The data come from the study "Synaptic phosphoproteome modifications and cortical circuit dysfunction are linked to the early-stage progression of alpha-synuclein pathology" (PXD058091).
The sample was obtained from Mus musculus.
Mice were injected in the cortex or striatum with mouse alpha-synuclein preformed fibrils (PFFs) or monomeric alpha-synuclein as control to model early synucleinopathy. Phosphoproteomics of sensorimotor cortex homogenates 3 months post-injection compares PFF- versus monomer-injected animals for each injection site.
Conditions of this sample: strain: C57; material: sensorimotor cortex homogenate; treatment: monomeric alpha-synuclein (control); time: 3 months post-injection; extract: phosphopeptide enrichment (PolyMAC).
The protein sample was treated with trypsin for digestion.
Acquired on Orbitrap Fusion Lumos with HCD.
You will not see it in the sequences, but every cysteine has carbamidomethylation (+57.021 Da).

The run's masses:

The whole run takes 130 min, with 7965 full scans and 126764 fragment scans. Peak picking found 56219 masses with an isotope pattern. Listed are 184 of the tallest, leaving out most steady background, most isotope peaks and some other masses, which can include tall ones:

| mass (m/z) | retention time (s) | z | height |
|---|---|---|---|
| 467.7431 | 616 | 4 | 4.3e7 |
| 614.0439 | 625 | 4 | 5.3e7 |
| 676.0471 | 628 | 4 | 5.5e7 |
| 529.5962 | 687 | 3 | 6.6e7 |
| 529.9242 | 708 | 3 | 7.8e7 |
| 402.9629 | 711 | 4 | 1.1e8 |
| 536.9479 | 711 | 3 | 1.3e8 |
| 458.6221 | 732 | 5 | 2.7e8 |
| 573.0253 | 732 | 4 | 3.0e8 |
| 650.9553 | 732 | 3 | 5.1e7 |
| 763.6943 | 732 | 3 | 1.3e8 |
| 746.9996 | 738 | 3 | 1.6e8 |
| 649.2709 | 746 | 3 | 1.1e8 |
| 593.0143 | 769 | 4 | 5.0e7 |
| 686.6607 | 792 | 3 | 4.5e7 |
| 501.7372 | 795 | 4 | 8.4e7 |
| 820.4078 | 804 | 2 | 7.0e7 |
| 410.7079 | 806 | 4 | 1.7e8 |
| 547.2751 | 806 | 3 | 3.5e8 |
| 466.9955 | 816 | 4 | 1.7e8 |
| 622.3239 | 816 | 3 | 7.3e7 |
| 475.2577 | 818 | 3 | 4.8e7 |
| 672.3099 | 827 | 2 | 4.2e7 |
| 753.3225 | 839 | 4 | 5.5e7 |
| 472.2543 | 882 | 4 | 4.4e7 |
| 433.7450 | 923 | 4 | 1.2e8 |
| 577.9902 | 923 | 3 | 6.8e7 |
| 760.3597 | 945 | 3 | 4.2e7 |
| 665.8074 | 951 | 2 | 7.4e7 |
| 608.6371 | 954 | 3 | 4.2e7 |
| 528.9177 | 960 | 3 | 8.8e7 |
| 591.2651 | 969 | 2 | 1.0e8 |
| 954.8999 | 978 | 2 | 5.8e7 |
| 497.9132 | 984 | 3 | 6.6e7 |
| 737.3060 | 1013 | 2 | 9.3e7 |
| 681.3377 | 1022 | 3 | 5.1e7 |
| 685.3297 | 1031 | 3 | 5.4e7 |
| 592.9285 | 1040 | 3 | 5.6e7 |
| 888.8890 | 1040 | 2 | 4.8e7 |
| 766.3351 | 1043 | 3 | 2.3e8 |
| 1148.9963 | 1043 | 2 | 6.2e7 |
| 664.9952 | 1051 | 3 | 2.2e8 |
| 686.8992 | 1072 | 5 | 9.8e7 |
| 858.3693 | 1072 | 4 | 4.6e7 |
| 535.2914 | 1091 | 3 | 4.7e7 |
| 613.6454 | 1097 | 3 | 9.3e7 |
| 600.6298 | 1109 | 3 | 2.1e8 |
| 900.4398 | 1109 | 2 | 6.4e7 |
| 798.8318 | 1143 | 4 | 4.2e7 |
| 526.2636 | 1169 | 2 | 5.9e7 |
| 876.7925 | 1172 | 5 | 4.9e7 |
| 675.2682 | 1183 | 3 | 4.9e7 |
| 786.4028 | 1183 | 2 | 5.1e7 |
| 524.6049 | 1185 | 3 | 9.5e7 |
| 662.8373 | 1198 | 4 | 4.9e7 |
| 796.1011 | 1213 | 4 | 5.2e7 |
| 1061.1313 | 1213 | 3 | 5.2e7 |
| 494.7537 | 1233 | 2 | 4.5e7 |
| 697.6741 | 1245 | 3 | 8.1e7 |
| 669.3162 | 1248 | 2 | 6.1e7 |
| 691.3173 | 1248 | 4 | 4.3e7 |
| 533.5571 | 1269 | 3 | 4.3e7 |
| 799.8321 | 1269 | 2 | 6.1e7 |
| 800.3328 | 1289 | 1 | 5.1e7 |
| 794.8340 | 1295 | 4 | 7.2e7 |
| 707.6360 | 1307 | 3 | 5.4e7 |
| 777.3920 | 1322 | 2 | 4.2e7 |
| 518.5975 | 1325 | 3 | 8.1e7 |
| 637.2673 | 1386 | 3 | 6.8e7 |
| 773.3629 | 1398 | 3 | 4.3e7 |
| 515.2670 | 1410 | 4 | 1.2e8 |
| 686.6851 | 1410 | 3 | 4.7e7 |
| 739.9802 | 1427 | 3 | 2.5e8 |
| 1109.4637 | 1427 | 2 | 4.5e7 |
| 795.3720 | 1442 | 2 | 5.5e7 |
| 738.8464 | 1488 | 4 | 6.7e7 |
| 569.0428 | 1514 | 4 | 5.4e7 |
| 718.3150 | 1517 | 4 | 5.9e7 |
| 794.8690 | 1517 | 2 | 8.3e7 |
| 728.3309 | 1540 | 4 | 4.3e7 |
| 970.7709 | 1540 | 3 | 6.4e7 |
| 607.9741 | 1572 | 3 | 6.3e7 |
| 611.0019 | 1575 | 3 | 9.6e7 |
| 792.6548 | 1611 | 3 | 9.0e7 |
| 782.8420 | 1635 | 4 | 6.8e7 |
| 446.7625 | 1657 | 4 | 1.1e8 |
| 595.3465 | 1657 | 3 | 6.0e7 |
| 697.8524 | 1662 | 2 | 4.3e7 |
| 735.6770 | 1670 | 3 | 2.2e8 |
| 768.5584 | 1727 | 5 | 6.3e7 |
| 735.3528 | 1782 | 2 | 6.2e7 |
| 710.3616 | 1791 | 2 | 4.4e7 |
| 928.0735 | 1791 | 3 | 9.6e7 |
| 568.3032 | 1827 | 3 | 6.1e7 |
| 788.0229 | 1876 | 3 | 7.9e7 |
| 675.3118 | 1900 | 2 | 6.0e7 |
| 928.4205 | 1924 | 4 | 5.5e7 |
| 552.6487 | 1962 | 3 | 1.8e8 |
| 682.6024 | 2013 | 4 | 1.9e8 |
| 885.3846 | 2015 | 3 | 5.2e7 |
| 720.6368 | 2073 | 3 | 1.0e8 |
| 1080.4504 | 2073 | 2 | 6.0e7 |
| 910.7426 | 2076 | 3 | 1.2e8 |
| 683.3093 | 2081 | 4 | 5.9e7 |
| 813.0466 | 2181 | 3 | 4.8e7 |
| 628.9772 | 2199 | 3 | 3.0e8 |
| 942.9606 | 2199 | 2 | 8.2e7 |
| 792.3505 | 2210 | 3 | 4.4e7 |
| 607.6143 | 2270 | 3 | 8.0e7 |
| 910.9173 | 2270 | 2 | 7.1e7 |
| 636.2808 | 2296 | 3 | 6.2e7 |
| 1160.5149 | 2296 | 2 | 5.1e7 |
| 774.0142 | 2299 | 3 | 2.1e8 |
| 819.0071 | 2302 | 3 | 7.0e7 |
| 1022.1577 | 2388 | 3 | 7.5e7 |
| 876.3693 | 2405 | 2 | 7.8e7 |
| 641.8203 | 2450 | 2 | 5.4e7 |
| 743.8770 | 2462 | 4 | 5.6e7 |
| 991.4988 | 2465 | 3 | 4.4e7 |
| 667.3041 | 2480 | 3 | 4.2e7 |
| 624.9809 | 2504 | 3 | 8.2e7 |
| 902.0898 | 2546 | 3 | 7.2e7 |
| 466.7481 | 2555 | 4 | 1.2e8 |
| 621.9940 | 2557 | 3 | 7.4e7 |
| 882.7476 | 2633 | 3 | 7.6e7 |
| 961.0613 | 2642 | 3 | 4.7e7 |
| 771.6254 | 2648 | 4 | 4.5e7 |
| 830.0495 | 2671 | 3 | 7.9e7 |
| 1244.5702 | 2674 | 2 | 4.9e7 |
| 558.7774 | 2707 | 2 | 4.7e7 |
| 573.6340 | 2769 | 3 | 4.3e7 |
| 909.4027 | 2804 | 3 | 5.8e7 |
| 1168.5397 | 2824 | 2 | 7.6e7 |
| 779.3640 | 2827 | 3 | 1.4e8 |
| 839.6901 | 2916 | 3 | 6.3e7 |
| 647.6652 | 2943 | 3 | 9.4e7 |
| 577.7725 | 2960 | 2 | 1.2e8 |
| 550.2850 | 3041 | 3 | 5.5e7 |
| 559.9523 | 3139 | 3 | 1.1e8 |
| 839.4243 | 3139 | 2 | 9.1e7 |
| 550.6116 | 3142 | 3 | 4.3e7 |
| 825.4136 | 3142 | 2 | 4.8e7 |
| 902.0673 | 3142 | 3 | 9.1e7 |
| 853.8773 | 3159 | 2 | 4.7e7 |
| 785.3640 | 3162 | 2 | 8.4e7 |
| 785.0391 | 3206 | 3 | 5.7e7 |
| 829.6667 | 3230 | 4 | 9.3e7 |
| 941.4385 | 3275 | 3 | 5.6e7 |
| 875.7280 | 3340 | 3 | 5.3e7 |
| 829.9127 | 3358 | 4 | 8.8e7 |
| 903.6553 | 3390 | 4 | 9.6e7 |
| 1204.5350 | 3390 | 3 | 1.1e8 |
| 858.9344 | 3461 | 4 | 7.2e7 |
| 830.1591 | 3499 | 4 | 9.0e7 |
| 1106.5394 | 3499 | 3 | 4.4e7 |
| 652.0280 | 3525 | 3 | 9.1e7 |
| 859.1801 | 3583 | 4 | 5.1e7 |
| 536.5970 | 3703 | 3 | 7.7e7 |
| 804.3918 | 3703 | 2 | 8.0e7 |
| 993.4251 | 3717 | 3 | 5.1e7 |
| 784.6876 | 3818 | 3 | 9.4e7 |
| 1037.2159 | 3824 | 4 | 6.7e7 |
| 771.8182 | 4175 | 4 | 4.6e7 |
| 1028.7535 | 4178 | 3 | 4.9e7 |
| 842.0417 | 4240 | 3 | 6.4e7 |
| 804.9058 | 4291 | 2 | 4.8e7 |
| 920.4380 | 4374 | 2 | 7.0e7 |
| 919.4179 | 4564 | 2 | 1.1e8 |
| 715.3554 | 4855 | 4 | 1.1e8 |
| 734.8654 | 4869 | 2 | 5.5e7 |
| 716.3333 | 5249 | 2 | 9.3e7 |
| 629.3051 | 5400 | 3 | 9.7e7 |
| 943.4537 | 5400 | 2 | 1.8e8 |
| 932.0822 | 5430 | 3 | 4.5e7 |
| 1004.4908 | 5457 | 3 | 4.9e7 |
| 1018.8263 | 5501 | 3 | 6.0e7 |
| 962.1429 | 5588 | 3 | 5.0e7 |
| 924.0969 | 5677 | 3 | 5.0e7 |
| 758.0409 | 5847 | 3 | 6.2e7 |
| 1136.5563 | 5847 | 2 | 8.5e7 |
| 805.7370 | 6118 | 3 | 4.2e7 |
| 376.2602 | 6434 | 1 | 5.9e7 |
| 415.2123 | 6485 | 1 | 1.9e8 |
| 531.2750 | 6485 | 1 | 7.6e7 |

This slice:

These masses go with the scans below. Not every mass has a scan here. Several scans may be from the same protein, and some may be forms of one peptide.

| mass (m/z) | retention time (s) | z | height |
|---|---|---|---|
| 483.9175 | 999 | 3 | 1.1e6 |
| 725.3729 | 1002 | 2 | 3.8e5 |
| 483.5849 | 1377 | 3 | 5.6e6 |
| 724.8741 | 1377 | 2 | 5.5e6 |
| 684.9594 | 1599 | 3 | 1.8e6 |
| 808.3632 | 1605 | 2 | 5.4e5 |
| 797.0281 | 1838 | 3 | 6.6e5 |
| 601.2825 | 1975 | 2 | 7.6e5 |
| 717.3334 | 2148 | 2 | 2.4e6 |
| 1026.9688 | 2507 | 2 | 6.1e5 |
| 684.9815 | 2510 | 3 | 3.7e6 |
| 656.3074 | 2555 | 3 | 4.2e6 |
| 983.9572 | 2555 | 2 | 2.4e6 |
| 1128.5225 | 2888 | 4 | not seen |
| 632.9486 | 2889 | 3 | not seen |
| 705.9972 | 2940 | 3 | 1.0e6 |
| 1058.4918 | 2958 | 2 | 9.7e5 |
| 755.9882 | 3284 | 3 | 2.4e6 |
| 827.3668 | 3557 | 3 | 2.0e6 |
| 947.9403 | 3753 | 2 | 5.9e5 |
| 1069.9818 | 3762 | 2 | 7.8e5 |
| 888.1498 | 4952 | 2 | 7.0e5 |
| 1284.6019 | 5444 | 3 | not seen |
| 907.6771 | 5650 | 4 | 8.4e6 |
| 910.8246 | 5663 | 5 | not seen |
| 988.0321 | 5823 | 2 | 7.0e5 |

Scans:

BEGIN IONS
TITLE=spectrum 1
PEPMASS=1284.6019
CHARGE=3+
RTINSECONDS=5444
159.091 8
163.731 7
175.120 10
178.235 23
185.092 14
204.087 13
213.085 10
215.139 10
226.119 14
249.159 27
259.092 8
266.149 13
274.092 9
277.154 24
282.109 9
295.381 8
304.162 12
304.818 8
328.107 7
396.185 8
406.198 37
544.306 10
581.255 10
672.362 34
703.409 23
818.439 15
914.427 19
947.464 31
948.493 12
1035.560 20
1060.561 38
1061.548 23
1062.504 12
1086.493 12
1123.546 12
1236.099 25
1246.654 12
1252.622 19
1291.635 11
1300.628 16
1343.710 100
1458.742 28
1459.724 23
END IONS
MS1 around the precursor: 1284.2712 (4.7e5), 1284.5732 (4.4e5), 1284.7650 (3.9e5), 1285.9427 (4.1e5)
Peptide matches:
1. YLELPPRPS(ph)PESSESDWETLDPSVLEDASLKER (confidence 0.70)
2. YLELPPRPSPES(ph)SESDWETLDPSVLEDASLKER (confidence 0.05)
3. YLELPPRPSPESSES(ph)DWETLDPSVLEDASLKER (confidence 0.05)
4. YLELPPRPSPESS(ph)ESDWETLDPSVLEDASLKER (confidence 0.05)
These differ only in where the modification sits.
From: Late secretory pathway protein AVL9 homolog (Avl9, Q80U56)
Assignments under the best match:
y1 175.120
y2 304.162
y6 703.409
y7 818.439
y8 947.464
y9 1060.561
y11 1246.654
y12 1343.710
y12²⁺ 672.362
y13 1458.742
b2 277.154
b3 406.198
b9-H3PO4 1035.560
a2 249.159
int PS 185.092
int DP 213.085
int TL 215.139
imm(W) 159.091

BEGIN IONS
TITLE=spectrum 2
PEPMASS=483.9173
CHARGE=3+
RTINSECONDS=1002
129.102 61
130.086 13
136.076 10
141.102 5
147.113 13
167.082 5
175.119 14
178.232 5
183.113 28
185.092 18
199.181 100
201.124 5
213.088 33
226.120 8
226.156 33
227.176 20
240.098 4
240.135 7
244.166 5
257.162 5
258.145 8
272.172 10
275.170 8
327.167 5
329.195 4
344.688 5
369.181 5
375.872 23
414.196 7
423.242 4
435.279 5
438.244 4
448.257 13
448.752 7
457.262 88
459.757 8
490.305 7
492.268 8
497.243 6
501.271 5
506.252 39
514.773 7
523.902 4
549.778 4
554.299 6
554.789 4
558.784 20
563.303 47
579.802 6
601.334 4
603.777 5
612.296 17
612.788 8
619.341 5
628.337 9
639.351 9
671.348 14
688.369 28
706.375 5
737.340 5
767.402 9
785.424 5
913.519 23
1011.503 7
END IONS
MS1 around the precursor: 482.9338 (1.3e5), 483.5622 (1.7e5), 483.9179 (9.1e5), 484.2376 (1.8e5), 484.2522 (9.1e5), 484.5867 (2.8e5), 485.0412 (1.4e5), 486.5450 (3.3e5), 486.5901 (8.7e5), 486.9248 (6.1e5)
Peptide matches:
1. LIPDPKS(ph)ESKQK (confidence 0.98)
From: Protein kinase C beta type (Prkcb, P68404)
Assignments:
y1 147.113
y2 275.170
y4 490.305
y5 619.341
y8 1011.503
y8²⁺ 506.252
y10²⁺ 612.296
b2 227.176
y1-H2O 129.102
y1-NH3 130.086
y2-H2O 257.162
y2-NH3 258.145
y5-H2O 601.334
y6-H3PO4 688.369
y6-H3PO4²⁺ 344.688
y8-H3PO4 913.519
y8-H3PO4²⁺ 457.262
y8-H2O²⁺ 497.243
y9-H3PO4²⁺ 514.773
y10-H3PO4²⁺ 563.303
y10-NH3²⁺ 603.777
a2 199.181
int PD-CO 185.092
int PD 213.088
int PK 226.156

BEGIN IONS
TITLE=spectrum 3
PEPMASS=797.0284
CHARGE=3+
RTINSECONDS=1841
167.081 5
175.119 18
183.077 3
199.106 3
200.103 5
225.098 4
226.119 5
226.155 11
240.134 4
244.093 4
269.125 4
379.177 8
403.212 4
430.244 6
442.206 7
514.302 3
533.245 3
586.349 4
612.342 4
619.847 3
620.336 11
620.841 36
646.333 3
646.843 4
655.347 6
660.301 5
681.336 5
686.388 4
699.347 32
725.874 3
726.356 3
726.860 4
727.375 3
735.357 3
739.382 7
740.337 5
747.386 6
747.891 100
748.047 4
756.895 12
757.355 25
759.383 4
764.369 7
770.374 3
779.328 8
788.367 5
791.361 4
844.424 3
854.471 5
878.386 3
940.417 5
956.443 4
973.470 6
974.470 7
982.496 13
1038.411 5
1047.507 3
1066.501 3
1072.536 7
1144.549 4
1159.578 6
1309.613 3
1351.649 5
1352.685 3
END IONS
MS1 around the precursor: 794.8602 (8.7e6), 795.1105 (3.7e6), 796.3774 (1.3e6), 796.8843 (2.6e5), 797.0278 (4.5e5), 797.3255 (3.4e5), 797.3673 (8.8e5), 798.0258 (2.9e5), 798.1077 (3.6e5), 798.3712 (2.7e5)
Peptide matches:
1. RSS(ph)EPQLCPGNTPKPPGESDR (confidence 0.50)
2. RS(ph)SEPQLCPGNTPKPPGESDR (confidence 0.40)
These differ only in where the modification sits.
From: SH2 domain-containing protein 3C (Sh2d3c, Q9QZS8)
Assignments under the best match:
y1 175.119
y6 660.301
y7 757.355
y7²⁺ 379.177
y9 982.496
y13 1351.649
b7 878.386
b8 1038.411
y10-NH3 1066.501
b4-H3PO4 442.206
b8-H3PO4 940.417
b12-H3PO4 1309.613
p-H3PO4³⁺ 764.369
p-NH3³⁺ 791.361
int PGN 269.125

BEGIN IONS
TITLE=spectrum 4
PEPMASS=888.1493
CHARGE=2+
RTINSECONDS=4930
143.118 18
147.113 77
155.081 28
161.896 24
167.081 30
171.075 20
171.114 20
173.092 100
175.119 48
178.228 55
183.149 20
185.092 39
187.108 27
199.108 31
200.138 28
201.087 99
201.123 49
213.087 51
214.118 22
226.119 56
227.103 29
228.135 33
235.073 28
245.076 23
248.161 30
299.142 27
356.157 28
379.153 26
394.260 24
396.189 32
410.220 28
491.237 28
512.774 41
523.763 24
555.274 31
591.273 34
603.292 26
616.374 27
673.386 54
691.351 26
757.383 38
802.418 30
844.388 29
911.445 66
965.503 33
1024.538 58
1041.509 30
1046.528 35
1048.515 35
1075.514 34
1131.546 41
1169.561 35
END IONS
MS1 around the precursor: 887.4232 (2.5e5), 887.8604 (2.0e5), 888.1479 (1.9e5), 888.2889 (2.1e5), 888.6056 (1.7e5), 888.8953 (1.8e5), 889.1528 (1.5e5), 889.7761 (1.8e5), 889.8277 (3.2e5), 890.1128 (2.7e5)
Peptide matches: unidentified

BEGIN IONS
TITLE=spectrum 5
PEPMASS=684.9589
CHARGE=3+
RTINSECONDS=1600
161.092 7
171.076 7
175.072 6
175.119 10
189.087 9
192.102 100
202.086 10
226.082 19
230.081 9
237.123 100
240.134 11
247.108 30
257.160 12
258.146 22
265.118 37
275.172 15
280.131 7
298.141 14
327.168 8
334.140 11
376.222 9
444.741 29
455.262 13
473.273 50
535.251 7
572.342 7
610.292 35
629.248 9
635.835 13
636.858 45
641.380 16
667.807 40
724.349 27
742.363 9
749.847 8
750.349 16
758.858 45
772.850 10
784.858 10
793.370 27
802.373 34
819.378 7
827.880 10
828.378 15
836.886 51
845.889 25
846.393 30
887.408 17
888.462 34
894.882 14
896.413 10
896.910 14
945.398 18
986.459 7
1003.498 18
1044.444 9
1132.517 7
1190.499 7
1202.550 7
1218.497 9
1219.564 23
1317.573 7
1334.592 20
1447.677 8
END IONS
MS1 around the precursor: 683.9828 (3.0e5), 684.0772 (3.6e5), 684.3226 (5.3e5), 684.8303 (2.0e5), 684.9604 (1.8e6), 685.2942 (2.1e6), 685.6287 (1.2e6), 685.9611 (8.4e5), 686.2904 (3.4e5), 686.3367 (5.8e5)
Peptide matches:
1. YTSSS(ph)LDSEDCRVPTQK (confidence 0.90)
2. YTSS(ph)SLDSEDCRVPTQK (confidence 0.10)
These differ only in where the modification sits.
From: Teneurin-2 (Tenm2, Q9WTS5)
Assignments under the best match:
y2 275.172
y3 376.222
y4 473.273
y5 572.342
y7 888.462
y7²⁺ 444.741
y8 1003.498
y10 1219.564
y10²⁺ 610.292
y11 1334.592
y11²⁺ 667.807
y12 1447.677
y12²⁺ 724.349
y15²⁺ 894.882
y16²⁺ 945.398
b2 265.118
y2-H2O 257.160
y2-NH3 258.146
y4-H2O 455.262
y8-NH3 986.459
y10-NH3 1202.550
y11-NH3 1317.573
y13-H3PO4²⁺ 758.858
y14-H3PO4²⁺ 802.373
y15-H3PO4²⁺ 845.889
y16-H3PO4²⁺ 896.413
b2-H2O 247.108
b3-H2O 334.140
a2 237.123
int TS-CO 161.092
int TS-H2O 171.076
int SS 175.072
int TS 189.087
int PTQ 327.168
y15-H3PO4²⁺+i 846.393
y16-H3PO4²⁺+i 896.910

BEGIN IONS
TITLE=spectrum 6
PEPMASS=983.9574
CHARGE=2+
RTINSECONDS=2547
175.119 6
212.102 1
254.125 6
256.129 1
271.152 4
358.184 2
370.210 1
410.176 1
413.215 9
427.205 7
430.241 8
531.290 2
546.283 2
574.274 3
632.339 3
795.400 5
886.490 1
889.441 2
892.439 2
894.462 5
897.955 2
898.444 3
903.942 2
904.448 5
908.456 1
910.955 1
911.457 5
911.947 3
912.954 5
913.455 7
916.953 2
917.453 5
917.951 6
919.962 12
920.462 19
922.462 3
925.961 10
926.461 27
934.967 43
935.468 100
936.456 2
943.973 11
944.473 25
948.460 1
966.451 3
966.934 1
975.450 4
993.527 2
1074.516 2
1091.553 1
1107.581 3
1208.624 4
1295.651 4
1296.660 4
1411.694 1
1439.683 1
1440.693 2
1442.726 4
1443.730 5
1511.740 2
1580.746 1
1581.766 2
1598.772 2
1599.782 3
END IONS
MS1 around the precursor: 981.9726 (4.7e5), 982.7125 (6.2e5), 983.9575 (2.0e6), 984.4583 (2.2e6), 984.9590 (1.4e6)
Peptide matches:
1. NRSS(ph)FSTNVVYTTPGTR (confidence 0.95)
From: Adenylate cyclase type 1 (Adcy1, O88444)
Assignments:
y1 175.119
y4 430.241
y5 531.290
y6 632.339
y7 795.400
y8 894.462
y9 993.527
y10 1107.581
y11 1208.624
y12 1295.651
y13 1442.726
b2 271.152
b3 358.184
y4-NH3 413.215
y14-H3PO4 1511.740
y15-H3PO4 1598.772
b2-NH3 254.125
b4-H3PO4 427.205
b5-H3PO4 574.274
b13-H3PO4 1439.683
p-H3PO4²⁺ 934.967
p-NH3²⁺ 975.450
int TPG 256.129
y12+i 1296.660
b13-H3PO4+i 1440.693
y13+i 1443.730
y15-H3PO4+i 1599.782

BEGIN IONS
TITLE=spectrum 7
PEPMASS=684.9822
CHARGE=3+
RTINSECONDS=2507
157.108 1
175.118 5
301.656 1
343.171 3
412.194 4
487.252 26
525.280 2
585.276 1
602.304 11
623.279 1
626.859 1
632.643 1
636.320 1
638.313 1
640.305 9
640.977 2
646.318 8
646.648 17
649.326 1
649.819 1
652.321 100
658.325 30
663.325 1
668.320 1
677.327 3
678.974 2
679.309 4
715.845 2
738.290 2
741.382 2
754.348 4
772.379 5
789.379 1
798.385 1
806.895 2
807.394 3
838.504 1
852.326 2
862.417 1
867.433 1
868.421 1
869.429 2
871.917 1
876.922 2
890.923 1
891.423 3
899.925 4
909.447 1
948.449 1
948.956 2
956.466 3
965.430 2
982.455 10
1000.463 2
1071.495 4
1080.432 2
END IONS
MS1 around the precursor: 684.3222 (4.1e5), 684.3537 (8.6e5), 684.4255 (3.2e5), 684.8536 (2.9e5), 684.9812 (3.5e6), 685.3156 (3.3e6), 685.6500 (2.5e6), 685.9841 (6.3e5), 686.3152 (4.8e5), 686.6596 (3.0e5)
Peptide matches:
1. RGES(ph)LDNLDSQRPGSWR (confidence 0.99)
From: LIM domain only 7 (Lmo7, A0AAQ4VMW3)
Assignments:
y1 175.118
y5 602.304
y5²⁺ 301.656
y8²⁺ 487.252
y11²⁺ 658.325
y12²⁺ 715.845
y13²⁺ 772.379
b3 343.171
b6 738.290
b7 852.326
b9 1080.432
y1-H2O 157.108
y5-NH3 585.276
y6-NH3 741.382
y7-NH3 869.429
y8-NH3 956.466
y9-NH3 1071.495
y11-H2O²⁺ 649.326
y11-NH3²⁺ 649.819
y14-H3PO4²⁺ 806.895
y16-H3PO4²⁺ 899.925
b4-H3PO4 412.194
b5-H3PO4 525.280
b6-H3PO4 640.305
b7-H3PO4 754.348
b8-H3PO4 867.433
b9-H3PO4 982.455
b12-H3PO4²⁺ 677.327
b16-H3PO4²⁺ 890.923
p-H3PO4³⁺ 652.321
p-H2O³⁺ 678.974
p-NH3³⁺ 679.309
y14-H3PO4²⁺+i 807.394

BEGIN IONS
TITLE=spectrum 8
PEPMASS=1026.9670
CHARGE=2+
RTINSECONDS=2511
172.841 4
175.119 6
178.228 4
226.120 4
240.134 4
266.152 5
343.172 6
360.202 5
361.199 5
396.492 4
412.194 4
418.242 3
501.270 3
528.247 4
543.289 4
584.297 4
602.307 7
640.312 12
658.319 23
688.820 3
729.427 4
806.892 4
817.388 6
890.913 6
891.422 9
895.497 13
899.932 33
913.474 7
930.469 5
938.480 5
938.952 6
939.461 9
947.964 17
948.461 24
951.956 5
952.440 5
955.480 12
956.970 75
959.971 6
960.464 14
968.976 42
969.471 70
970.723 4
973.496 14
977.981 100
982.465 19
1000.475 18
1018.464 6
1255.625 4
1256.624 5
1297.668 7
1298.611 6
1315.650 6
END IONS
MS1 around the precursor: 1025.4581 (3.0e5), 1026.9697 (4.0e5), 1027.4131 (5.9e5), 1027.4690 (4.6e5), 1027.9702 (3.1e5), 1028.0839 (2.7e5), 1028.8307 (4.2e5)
Same neutral mass as scan 7, at another charge and at about the same time. The peaks in common include scan 7's b3, y1 and y5.
Peptide matches:
1. RGES(ph)LDNLDSQRPGSWR (confidence 0.90)
2. RGESLDNLDS(ph)QRPGSWR (confidence 0.10)
These differ only in where the modification sits.
From: LIM domain only 7 (Lmo7, A0AAQ4VMW3)
Assignments under the best match:
y1 175.119
y2 361.199
y5 602.307
y8 973.496
y11 1315.650
b3 343.172
y5-H2O 584.297
y8-H2O 955.480
y11-NH3 1298.611
y14-H3PO4²⁺ 806.892
y16-H3PO4²⁺ 899.932
b4-H3PO4 412.194
b6-H3PO4 640.312
b9-H3PO4 982.465
b16-H3PO4²⁺ 890.913
p-H3PO4²⁺ 977.981
p-NH3²⁺ 1018.464
b16-H3PO4²⁺+i 891.422

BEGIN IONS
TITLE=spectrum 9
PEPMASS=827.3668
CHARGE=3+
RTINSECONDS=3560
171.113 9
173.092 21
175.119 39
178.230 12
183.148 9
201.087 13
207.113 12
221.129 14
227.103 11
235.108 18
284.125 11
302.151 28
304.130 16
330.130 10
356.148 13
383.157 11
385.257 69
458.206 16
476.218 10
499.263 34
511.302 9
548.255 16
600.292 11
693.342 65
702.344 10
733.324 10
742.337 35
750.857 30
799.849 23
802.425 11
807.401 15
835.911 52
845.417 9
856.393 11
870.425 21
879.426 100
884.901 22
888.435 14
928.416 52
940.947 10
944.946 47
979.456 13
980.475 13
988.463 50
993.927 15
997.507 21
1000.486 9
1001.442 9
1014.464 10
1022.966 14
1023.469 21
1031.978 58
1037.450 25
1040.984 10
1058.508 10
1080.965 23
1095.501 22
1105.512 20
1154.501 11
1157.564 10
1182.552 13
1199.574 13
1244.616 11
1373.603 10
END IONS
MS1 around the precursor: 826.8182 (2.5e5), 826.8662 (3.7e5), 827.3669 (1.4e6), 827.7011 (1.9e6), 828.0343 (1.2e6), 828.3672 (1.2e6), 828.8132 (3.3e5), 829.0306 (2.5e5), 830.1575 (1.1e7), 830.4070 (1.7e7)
Peptide matches:
1. ATFSSMSGLDSVSDSGEGRGS(ph)PLR (confidence 0.80)
2. ATFSSMSGLDSVSDS(ph)GEGRGSPLR (confidence 0.15)
These differ only in where the modification sits.
From: LIM domain only 7 (Lmo7, A0AAQ4VMW3)
Assignments under the best match:
y1 175.119
y3 385.257
y8²⁺ 476.218
y10 1095.501
y10²⁺ 548.255
y14²⁺ 742.337
y15²⁺ 799.849
y16²⁺ 856.393
y17²⁺ 884.901
y18²⁺ 928.416
y19²⁺ 993.927
y20²⁺ 1037.450
y21²⁺ 1080.965
y22²⁺ 1154.501
b2 173.092
y5-H3PO4 511.302
y10-H3PO4 997.507
y10-H3PO4²⁺ 499.263
y12-H3PO4 1199.574
y12-H3PO4²⁺ 600.292
y14-H3PO4²⁺ 693.342
y14-H2O²⁺ 733.324
y15-H3PO4²⁺ 750.857
y16-H3PO4²⁺ 807.401
y17-H3PO4²⁺ 835.911
y18-H3PO4²⁺ 879.426
y19-H3PO4²⁺ 944.946
y20-H3PO4²⁺ 988.463
y21-H3PO4²⁺ 1031.978
y22-H3PO4²⁺ 1105.512
b3-H2O 302.151
int GL 171.113
int FS-CO 207.113
int FS 235.108

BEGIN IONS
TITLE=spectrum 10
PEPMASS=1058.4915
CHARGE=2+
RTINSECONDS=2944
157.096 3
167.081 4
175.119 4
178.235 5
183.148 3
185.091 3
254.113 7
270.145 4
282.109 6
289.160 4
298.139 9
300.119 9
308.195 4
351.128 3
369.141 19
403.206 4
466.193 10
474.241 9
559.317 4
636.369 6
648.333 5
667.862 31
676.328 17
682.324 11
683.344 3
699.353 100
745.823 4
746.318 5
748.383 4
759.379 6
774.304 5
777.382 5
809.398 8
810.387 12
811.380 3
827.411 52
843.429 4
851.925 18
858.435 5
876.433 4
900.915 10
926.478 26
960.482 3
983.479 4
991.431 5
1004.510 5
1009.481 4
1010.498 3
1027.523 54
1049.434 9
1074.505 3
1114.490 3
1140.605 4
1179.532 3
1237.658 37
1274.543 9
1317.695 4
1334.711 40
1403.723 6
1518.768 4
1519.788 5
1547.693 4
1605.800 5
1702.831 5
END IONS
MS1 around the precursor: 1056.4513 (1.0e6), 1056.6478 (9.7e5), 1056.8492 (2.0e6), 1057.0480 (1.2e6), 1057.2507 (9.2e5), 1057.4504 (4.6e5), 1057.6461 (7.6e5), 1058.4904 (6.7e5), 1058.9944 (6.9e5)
Peptide matches:
1. DSLPSDS(ph)PPITVQPQANNR (confidence 0.90)
2. DSLPS(ph)DSPPITVQPQANNR (confidence 0.10)
These differ only in where the modification sits.
From: Late secretory pathway protein AVL9 homolog (Avl9, Q80U56)
Assignments under the best match:
y1 175.119
y2 289.160
y3 403.206
y4 474.241
y6 699.353
y7 827.411
y8 926.478
y9 1027.523
y10 1140.605
y11 1237.658
y12 1334.711
y12²⁺ 667.862
y16²⁺ 900.915
y6-NH3 682.324
y7-NH3 810.387
y9-NH3 1010.498
y12-NH3 1317.695
y13-H3PO4 1403.723
y14-H3PO4 1518.768
y15-H3PO4 1605.800
y16-H3PO4 1702.831
y16-H3PO4²⁺ 851.925
b3-H2O 298.139
int PS-CO 157.096
int PS-H2O 167.081
int PS 185.091
int PSD-H2O 282.109
int PSD 300.119
int PPI 308.195
int PPITVQ 636.369

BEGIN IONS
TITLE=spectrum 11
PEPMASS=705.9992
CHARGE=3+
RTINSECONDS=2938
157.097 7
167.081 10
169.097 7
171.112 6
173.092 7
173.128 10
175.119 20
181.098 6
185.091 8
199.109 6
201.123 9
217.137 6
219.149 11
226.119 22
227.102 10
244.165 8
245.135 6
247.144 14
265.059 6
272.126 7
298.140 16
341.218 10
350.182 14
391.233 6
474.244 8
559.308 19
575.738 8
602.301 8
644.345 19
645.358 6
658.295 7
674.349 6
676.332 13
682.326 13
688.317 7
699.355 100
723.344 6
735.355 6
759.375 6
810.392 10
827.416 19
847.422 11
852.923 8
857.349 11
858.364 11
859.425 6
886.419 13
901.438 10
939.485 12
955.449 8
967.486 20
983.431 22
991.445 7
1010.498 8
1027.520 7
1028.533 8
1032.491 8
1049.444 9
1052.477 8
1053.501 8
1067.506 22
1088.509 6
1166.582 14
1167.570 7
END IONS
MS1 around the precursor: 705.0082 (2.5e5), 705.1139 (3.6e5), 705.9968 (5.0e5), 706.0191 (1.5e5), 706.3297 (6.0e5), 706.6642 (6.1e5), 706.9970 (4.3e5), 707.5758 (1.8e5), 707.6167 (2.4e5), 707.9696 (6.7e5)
The same neutral mass as scan 10, at another charge and at about the same time. Shared peaks include that scan's y1, y4, y6, y7 and y9.
Peptide matches:
1. DSLPSDS(ph)PPITVQPQANNR (confidence 0.65)
2. DS(ph)LPSDSPPITVQPQANNR (confidence 0.15)
3. DSLPS(ph)DSPPITVQPQANNR (confidence 0.05)
These differ only in where the modification sits.
From: Late secretory pathway protein AVL9 homolog (Avl9, Q80U56)
Assignments under the best match:
y1 175.119
y4 474.244
y5 602.301
y6 699.355
y6²⁺ 350.182
y7 827.416
y9 1027.520
y6-NH3 682.326
y7-NH3 810.392
y9-NH3 1010.498
b3-H2O 298.140

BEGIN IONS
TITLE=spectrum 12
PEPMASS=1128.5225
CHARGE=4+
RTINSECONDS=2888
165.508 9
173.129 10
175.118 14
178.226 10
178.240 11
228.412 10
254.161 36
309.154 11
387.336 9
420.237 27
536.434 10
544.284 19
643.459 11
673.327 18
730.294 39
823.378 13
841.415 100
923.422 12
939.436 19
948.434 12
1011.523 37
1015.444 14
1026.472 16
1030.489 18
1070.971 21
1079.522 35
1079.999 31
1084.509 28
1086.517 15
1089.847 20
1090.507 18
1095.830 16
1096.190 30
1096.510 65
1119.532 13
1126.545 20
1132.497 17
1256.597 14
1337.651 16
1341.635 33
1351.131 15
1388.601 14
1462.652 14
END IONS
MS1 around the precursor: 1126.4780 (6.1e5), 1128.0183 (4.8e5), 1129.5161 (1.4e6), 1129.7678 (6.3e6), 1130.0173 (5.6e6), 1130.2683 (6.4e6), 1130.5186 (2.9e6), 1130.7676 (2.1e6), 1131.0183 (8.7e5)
Peptide matches: not identified

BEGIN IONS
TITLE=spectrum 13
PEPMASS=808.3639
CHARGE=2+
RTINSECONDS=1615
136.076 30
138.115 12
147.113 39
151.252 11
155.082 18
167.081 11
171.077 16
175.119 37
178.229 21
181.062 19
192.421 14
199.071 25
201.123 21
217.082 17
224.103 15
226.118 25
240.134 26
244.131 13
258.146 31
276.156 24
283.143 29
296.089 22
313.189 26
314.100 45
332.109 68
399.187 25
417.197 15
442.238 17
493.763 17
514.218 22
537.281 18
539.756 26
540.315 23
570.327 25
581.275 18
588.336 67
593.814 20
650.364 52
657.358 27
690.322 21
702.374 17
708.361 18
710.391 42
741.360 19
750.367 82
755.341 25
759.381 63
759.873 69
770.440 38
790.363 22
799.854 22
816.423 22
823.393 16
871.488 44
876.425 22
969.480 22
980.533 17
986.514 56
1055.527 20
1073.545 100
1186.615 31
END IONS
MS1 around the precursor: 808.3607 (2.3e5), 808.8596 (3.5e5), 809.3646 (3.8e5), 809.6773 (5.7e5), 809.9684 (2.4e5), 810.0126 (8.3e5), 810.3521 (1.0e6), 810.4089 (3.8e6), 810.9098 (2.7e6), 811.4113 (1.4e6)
Peptide matches:
1. ESDLSDTLS(ph)PSKEK (confidence 0.98)
From: Sarcolemmal membrane-associated protein (Slmap, Q3URD3)
Assignments:
y1 147.113
y2 276.156
y5 588.336
y6 755.341
b2 217.082
b3 332.109
y2-H2O 258.146
y5-H2O 570.327
y6-H3PO4 657.358
y7-H3PO4 770.440
y8-H3PO4 871.488
y9-H3PO4 986.514
y9-H3PO4²⁺ 493.763
y10-H3PO4 1073.545
y10-H3PO4²⁺ 537.281
b2-H2O 199.071
b3-H2O 314.100
b5-H2O 514.218
p-NH3²⁺ 799.854
int LS 201.123
int PSK 313.189
int LSDT 417.197

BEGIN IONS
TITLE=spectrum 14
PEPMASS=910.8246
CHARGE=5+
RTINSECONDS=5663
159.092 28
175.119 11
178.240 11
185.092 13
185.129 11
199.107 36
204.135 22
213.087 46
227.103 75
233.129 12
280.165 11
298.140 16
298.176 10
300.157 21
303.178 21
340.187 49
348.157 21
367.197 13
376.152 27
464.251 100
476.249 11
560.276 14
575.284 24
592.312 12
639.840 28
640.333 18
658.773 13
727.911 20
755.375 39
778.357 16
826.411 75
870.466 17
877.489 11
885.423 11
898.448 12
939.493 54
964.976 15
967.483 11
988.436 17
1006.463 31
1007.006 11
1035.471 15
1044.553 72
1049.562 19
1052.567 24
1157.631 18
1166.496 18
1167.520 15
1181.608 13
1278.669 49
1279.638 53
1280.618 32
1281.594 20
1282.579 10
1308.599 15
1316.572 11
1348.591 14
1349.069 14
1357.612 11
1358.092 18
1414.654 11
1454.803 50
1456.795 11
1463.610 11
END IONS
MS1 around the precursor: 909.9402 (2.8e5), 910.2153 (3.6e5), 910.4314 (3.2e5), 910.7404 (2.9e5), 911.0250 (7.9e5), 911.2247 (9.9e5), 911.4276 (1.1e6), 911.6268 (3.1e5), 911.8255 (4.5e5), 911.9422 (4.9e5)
Peptide matches:
1. IADFGMCKENIWDGVTTKTFCGT(ph)PDYIAPEIIAYQPYGK (confidence 0.40)
2. IADFGMCKENIWDGVT(ph)TKTFCGTPDYIAPEIIAYQPYGK (confidence 0.15)
3. IADFGMCKENIWDGVTT(ph)KTFCGTPDYIAPEIIAYQPYGK (confidence 0.10)
4. IADFGMCKENIWDGVTTKT(ph)FCGTPDYIAPEIIAYQPYGK (confidence 0.10)
These differ only in where the modification sits.
From: Protein kinase C beta type (Prkcb, P68404), if the peptide is right
Assignments under the best match:
y2 204.135
y3 367.197
y4 464.251
y5 592.312
y6 755.375
y7 826.411
y8 939.493
y9 1052.567
y10 1181.608
y11 1278.669
y11²⁺ 639.840
b2 185.129
b3 300.157
b10 1166.496
y5-NH3 575.284
int APE 298.140
int PEI 340.187
int PDY 376.152
int IAYQ 476.249
imm(W) 159.092

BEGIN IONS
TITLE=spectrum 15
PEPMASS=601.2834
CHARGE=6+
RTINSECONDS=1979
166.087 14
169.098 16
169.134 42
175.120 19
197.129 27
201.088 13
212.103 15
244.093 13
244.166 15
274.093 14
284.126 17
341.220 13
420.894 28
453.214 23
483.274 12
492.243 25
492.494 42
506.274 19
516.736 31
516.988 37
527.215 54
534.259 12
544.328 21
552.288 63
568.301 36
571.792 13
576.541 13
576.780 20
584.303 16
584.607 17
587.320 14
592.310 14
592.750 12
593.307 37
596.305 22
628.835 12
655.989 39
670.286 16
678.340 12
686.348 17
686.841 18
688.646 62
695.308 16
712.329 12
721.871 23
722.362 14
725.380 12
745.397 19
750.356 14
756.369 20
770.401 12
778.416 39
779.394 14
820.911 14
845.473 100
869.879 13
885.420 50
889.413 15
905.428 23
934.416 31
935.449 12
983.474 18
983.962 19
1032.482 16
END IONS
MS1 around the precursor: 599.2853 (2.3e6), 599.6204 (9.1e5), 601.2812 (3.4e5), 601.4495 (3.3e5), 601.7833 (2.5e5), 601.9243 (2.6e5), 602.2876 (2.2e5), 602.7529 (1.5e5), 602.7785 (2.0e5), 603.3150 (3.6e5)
Peptide matches:
1. ASAPRPPPAPADGADPAPVEESEARPDGEGS(ph)PSKGR (confidence 0.85)
From: Breakpoint cluster region protein (Bcr, Q6PAJ1)
Assignments:
y1 175.120
y5 544.328
y16²⁺ 869.879
y17²⁺ 934.416
y19³⁺ 688.646
y20³⁺ 712.329
b5 483.274
b9 845.473
b13²⁺ 593.307
b14²⁺ 628.835
b15²⁺ 686.348
b17²⁺ 770.401
y15-H3PO4²⁺ 756.369
y16-H3PO4²⁺ 820.911
y17-H3PO4²⁺ 885.420
y19-H3PO4²⁺ 983.474
b3-H2O 212.103
b13-H2O²⁺ 584.303
b22-NH3²⁺ 1032.482
int PAD 284.126
int PADGAD 527.215

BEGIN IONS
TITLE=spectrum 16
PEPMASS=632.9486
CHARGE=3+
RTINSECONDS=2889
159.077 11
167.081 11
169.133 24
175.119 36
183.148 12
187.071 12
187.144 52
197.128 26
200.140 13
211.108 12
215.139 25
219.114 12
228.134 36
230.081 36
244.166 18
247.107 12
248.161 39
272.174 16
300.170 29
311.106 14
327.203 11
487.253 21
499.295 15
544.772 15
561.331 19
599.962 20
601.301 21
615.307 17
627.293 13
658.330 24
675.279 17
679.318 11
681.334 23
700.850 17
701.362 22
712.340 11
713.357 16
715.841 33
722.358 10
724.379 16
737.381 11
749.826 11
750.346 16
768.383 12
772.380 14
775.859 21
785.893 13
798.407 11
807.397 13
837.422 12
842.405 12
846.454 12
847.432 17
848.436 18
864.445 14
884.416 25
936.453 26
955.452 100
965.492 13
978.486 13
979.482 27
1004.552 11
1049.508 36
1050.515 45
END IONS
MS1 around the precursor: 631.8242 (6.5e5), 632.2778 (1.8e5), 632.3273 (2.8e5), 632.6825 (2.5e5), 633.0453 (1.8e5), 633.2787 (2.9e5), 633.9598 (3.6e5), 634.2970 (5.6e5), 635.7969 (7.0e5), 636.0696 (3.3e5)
Against scan 7, the neutral mass is about 156.10 Da lighter. Shared peaks include scan 7's y1, y8²⁺, y11²⁺, y12²⁺ and y13²⁺. Moved by the same mass: that scan's b3 to 187.071 (b2 here).
Peptide matches:
1. GES(ph)LDNLDSQRPGSWR (confidence 0.90)
From: LIM domain only 7 (Lmo7, A0AAQ4VMW3)
Assignments:
y1 175.119
y8²⁺ 487.253
y9²⁺ 544.772
y10²⁺ 601.301
y11²⁺ 658.330
y12²⁺ 715.841
y13²⁺ 772.380
b2 187.071
a2 159.077

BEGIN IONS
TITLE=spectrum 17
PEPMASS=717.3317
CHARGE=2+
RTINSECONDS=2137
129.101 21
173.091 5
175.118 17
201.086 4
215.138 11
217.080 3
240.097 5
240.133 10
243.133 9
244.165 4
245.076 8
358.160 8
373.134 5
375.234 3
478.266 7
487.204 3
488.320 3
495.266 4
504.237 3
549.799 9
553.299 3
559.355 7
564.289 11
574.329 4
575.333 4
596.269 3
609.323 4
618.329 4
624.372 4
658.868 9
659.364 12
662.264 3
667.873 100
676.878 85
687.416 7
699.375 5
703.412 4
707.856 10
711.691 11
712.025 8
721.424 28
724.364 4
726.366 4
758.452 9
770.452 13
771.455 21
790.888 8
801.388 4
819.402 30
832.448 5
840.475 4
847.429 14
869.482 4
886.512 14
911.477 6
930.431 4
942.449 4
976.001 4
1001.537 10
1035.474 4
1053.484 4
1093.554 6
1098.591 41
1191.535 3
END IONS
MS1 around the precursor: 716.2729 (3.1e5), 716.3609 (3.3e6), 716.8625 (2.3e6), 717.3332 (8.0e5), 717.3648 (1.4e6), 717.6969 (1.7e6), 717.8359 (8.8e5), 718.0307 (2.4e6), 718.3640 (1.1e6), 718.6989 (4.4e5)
Peptide matches:
1. LEDEQPPTLS(ph)PK (confidence 0.90)
2. LEDEQPPT(ph)LSPK (confidence 0.10)
These differ only in where the modification sits.
From: Calcium-activated potassium channel subunit alpha-1 (Kcnma1, Q08460)
Assignments under the best match:
y2 244.165
y7 819.402
y10 1191.535
y10²⁺ 596.269
b2 243.133
b3 358.160
b4 487.204
y1-H2O 129.101
y6-H3PO4 624.372
y7-H3PO4 721.424
y7-H2O 801.388
y8-NH3 930.431
y10-H3PO4 1093.554
a2 215.138
Likely co-fragmented peptide: EAEKLESEHPDQAQAILSR [z=3] - y1 175.118, b2 201.086, y3 375.234, y4 488.320, y5 559.355, y6 687.416, y7 758.452, y8 886.512, y9 1001.537, b9 1053.484, y10 1098.591

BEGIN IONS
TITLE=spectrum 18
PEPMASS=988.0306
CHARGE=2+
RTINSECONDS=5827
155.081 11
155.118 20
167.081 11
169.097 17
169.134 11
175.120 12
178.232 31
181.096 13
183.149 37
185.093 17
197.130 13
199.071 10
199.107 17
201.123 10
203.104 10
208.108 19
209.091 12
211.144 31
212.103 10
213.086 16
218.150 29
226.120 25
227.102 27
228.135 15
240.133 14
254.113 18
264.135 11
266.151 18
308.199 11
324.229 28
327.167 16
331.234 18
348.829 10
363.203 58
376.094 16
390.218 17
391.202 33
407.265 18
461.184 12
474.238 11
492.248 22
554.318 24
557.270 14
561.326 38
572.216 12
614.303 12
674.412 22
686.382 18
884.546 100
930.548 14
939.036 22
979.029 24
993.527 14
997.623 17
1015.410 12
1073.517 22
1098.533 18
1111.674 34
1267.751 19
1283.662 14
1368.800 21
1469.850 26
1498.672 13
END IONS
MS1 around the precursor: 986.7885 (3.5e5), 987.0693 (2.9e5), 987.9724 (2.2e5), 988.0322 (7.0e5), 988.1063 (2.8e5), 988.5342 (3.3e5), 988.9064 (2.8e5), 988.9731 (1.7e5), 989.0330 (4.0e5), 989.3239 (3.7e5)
Peptide matches:
1. QPS(ph)ITTGVNIPIITELAK (confidence 0.95)
2. QPSIT(ph)TGVNIPIITELAK (confidence 0.05)
These differ only in where the modification sits.
From: Calcium-activated potassium channel subunit alpha-1 (Kcnma1, Q08460)
Assignments under the best match:
y2 218.150
y3 331.234
y5 561.326
y6 674.412
y8 884.546
y9 997.623
y10 1111.674
y12 1267.751
y13 1368.800
y14 1469.850
b2 226.120
y2-NH3 201.123
b2-H2O 208.108
b2-NH3 209.091
b3-NH3 376.094
b10-H3PO4 993.527
b10-H2O 1073.517
b12-H2O 1283.662
p-H3PO4²⁺ 939.036
p-H2O²⁺ 979.029
int IPI 324.229
int PIITE 554.318

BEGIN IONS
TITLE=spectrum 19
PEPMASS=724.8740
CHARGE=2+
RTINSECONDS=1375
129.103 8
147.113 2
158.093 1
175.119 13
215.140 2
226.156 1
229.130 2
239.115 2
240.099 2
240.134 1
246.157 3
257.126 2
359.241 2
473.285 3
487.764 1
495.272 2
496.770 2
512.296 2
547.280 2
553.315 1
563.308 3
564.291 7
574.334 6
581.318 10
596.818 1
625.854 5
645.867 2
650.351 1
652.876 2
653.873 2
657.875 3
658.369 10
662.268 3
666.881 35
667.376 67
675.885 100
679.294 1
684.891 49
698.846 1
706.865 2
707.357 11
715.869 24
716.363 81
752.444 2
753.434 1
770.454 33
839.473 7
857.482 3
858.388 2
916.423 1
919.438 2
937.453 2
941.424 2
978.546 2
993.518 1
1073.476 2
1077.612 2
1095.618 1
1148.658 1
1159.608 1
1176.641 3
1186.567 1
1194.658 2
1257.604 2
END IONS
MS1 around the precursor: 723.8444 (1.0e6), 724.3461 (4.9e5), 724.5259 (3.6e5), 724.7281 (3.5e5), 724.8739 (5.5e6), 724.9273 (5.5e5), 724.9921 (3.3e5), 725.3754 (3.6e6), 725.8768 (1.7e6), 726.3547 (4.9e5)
Peptide matches:
1. QQVRS(ph)PVTNIAR (confidence 0.99)
From: AP-2 complex subunit mu (Ap2m1, P84091)
Assignments:
y1 175.119
y2 246.157
y3 359.241
y4 473.285
y5 574.334
y7 770.454
y8 937.453
y9²⁺ 547.280
y10²⁺ 596.818
b2 257.126
b4 512.296
b5 679.294
y1-NH3 158.093
y7-H2O 752.444
y7-NH3 753.434
y8-H3PO4 839.473
y8-H2O 919.438
b2-H2O 239.115
b2-NH3 240.099
b4-NH3 495.272
b5-H3PO4 581.318
b5-NH3 662.268
b7-NH3 858.388
b9-NH3 1073.476
b9-H3PO4²⁺ 496.770
b10-NH3 1186.567
b10-H3PO4²⁺ 553.315
b11-NH3 1257.604
a2 229.130
p-H3PO4²⁺ 675.885
p-H2O²⁺ 715.869
p-NH3²⁺ 716.363

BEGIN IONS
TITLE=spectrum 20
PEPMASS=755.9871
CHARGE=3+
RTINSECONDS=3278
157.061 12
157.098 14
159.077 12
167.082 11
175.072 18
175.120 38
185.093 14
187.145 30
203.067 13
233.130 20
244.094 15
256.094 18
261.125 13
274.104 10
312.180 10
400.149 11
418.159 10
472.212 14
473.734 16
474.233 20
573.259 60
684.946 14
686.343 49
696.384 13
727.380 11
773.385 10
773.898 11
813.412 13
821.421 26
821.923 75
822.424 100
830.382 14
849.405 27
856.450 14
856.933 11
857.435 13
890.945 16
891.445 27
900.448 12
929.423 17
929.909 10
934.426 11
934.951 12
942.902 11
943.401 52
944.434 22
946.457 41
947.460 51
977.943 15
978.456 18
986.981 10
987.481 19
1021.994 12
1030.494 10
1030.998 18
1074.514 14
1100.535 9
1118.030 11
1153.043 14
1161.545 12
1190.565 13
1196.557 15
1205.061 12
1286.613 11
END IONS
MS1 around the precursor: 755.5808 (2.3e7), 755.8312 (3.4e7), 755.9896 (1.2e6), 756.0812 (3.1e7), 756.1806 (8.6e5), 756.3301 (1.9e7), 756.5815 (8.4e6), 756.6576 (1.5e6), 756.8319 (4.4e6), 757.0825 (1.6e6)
Peptide matches:
1. T(ph)LPSEDEEGEEDKEFYLR (confidence 0.35)
2. TLPS(ph)EDEEGEEDKEFYLR (confidence 0.25)
These differ only in where the modification sits.
From: Nesprin-1 (Syne1, Q6ZWR6), if the peptide is right
Assignments under the best match:
y1 175.120
y5 727.380

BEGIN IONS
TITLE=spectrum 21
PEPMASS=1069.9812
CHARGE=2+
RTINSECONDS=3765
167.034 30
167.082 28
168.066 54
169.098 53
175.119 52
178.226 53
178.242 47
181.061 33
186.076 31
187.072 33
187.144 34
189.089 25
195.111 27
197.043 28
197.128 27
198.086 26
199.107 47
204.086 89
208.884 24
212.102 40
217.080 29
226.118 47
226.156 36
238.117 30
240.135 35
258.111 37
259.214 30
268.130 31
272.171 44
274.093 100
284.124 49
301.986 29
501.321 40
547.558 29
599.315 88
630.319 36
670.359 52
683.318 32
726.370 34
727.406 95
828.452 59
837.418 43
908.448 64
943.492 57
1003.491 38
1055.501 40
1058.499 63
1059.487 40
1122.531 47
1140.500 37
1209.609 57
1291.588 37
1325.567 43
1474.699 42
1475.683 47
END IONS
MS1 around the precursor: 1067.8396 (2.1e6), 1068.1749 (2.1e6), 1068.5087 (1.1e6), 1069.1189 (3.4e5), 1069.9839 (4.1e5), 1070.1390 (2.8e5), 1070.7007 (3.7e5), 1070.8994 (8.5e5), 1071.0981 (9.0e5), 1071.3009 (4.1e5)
Peptide matches: unidentified

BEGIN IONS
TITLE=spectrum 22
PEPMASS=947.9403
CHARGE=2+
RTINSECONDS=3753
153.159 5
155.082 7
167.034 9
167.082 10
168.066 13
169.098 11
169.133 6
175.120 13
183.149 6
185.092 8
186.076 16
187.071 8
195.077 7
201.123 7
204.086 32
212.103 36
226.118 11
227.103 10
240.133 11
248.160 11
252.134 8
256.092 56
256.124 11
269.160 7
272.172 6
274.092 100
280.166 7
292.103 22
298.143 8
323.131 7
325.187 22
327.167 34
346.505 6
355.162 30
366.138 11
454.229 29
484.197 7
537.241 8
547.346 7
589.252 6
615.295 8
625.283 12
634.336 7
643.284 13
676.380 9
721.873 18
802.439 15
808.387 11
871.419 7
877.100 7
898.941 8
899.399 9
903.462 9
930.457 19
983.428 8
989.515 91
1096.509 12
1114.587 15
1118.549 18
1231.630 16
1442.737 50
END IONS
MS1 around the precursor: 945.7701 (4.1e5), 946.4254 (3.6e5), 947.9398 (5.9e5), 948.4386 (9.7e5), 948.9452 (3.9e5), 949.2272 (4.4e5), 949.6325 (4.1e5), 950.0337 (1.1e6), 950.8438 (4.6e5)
Peptide matches:
1. ADS(ph)VPNLEPSEESLVTK (confidence 0.99)
From: Endoplasmic reticulum junction formation protein lunapark (Lnpk, Q7TQ95)
Assignments:
y2 248.160
y5 547.346
y6 676.380
y9 989.515
y10 1118.549
y11 1231.630
y13 1442.737
y13²⁺ 721.873
b2 187.071
b3-H3PO4 256.092
b4-H3PO4 355.162
b8-H3PO4 808.387
p-H3PO4²⁺ 898.941
int PNL 325.187
int PNLE 454.229

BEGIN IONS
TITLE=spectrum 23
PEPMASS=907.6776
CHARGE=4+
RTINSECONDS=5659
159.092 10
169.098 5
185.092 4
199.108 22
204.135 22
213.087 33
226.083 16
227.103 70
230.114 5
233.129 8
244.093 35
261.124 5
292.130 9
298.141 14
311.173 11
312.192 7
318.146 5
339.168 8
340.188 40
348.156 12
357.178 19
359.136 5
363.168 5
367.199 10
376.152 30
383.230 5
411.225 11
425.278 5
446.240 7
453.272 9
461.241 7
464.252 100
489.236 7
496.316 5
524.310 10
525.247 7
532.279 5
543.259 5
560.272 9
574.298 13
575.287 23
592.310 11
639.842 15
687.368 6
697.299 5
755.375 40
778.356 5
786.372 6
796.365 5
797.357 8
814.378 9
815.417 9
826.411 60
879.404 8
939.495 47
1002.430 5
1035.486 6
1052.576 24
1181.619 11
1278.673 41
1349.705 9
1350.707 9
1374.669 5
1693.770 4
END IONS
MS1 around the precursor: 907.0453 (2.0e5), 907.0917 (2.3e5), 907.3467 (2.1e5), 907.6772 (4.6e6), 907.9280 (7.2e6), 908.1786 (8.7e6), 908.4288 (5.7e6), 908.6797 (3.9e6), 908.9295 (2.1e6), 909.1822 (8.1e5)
Peptide matches:
1. ENIWDGVTTKTFCGT(ph)PDYIAPEIIAYQPYGK (confidence 0.75)
2. ENIWDGVTTKTFCGTPDY(ph)IAPEIIAYQPYGK (confidence 0.05)
3. ENIWDGVTTKT(ph)FCGTPDYIAPEIIAYQPYGK (confidence 0.05)
4. ENIWDGVTT(ph)KTFCGTPDYIAPEIIAYQPYGK (confidence 0.05)
These differ only in where the modification sits.
From: Protein kinase C beta type (Prkcb, P68404)
Assignments under the best match:
y2 204.135
y3 367.199
y4 464.252
y5 592.310
y6 755.375
y7 826.411
y8 939.495
y9 1052.576
y10 1181.619
y11 1278.673
y11²⁺ 639.842
y12 1349.705
b2 244.093
b3 357.178
b4 543.259
b7 814.378
y4-H2O 446.240
y5-NH3 575.287
b2-H2O 226.083
b3-H2O 339.168
b4-H2O 525.247
b6-H2O 697.299
b7-H2O 796.365
b12-H2O 1374.669
int AP 169.098
int PD-CO 185.092
int PE-CO 199.108
int PD 213.087
int PE 227.103
int PY-CO 233.129
int PY 261.124
int YQ 292.130
int APE 298.141
int PYG 318.146
int PEI 340.188
int WDG 359.136
int AYQ 363.168
int PDY 376.152
int IAPE 411.225
int PEII 453.272
int PDYI 489.236
int PEIIA 524.310
int PDYIA 560.272
int PEIIAY 687.368
imm(W) 159.092
y12+i 1350.707

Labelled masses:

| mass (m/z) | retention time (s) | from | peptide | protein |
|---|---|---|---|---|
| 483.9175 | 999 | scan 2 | LIPDPKS(ph)ESKQK | Prkcb |
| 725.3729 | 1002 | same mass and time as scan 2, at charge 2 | LIPDPKS(ph)ESKQK | Prkcb |
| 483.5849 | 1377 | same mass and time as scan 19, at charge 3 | QQVRS(ph)PVTNIAR | Ap2m1 |
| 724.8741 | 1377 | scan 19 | QQVRS(ph)PVTNIAR | Ap2m1 |
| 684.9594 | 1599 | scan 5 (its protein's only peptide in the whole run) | YTSSS(ph)LDSEDCRVPTQK (site uncertain) | Tenm2 (rests on one peptide) |
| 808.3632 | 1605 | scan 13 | ESDLSDTLS(ph)PSKEK | Slmap |
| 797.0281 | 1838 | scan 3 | RSS(ph)EPQLCPGNTPKPPGESDR (site uncertain) | Sh2d3c |
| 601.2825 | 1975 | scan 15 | ASAPRPPPAPADGADPAPVEESEARPDGEGS(ph)PSKGR | Bcr |
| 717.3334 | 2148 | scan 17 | LEDEQPPTLS(ph)PK (site uncertain) | Kcnma1 |
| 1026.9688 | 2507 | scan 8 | RGES(ph)LDNLDSQRPGSWR (site uncertain) | Lmo7 |
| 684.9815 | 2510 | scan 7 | RGES(ph)LDNLDSQRPGSWR | Lmo7 |
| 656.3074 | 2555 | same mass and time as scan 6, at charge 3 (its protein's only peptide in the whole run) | NRSS(ph)FSTNVVYTTPGTR | Adcy1 (rests on one peptide) |
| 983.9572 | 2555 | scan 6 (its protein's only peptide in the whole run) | NRSS(ph)FSTNVVYTTPGTR | Adcy1 (rests on one peptide) |
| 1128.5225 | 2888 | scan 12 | unknown | - |
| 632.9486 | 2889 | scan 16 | GES(ph)LDNLDSQRPGSWR | Lmo7 |
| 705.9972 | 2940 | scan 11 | DSLPSDS(ph)PPITVQPQANNR (site uncertain) | Avl9 |
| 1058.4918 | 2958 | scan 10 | DSLPSDS(ph)PPITVQPQANNR (site uncertain) | Avl9 |
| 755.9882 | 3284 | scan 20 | T(ph)LPSEDEEGEEDKEFYLR (only a guess) | Syne1, if the peptide is right |
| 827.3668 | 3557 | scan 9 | ATFSSMSGLDSVSDSGEGRGS(ph)PLR (site uncertain) | Lmo7 |
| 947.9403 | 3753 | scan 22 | ADS(ph)VPNLEPSEESLVTK | Lnpk |
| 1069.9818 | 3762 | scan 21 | unknown | - |
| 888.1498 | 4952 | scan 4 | unknown | - |
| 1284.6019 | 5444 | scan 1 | YLELPPRPS(ph)PESSESDWETLDPSVLEDASLKER (site uncertain) | Avl9 |
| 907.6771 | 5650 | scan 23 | ENIWDGVTTKTFCGT(ph)PDYIAPEIIAYQPYGK (site uncertain) | Prkcb |
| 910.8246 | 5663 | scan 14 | IADFGMCKENIWDGVTTKTFCGT(ph)PDYIAPEIIAYQPYGK (only a guess) | Prkcb, if the peptide is right |
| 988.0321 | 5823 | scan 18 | QPS(ph)ITTGVNIPIITELAK (site uncertain) | Kcnma1 |

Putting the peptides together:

- Scans 1, 10 and 11: 2 peptides of Late secretory pathway protein AVL9 homolog (Avl9, Q80U56). These scans cover residues 316-348 and 362-380 of its 649 residues.
- Scans 2 and 23: 2 peptides of Protein kinase C beta type (Prkcb, P68404). These scans cover residues 200-211 and 490-520 of its 671 residues. Scan 14 may belong here too.
- Scans 7, 8, 9 and 16: 3 peptides of LIM domain only 7 (Lmo7, A0AAQ4VMW3). These scans cover residues 1000-1023 and 1544-1560 of its 1713 residues.
- Scans 17 and 18: 2 peptides of Calcium-activated potassium channel subunit alpha-1 (Kcnma1, Q08460). These scans cover residues 702-713 and 936-953 of its 1209 residues.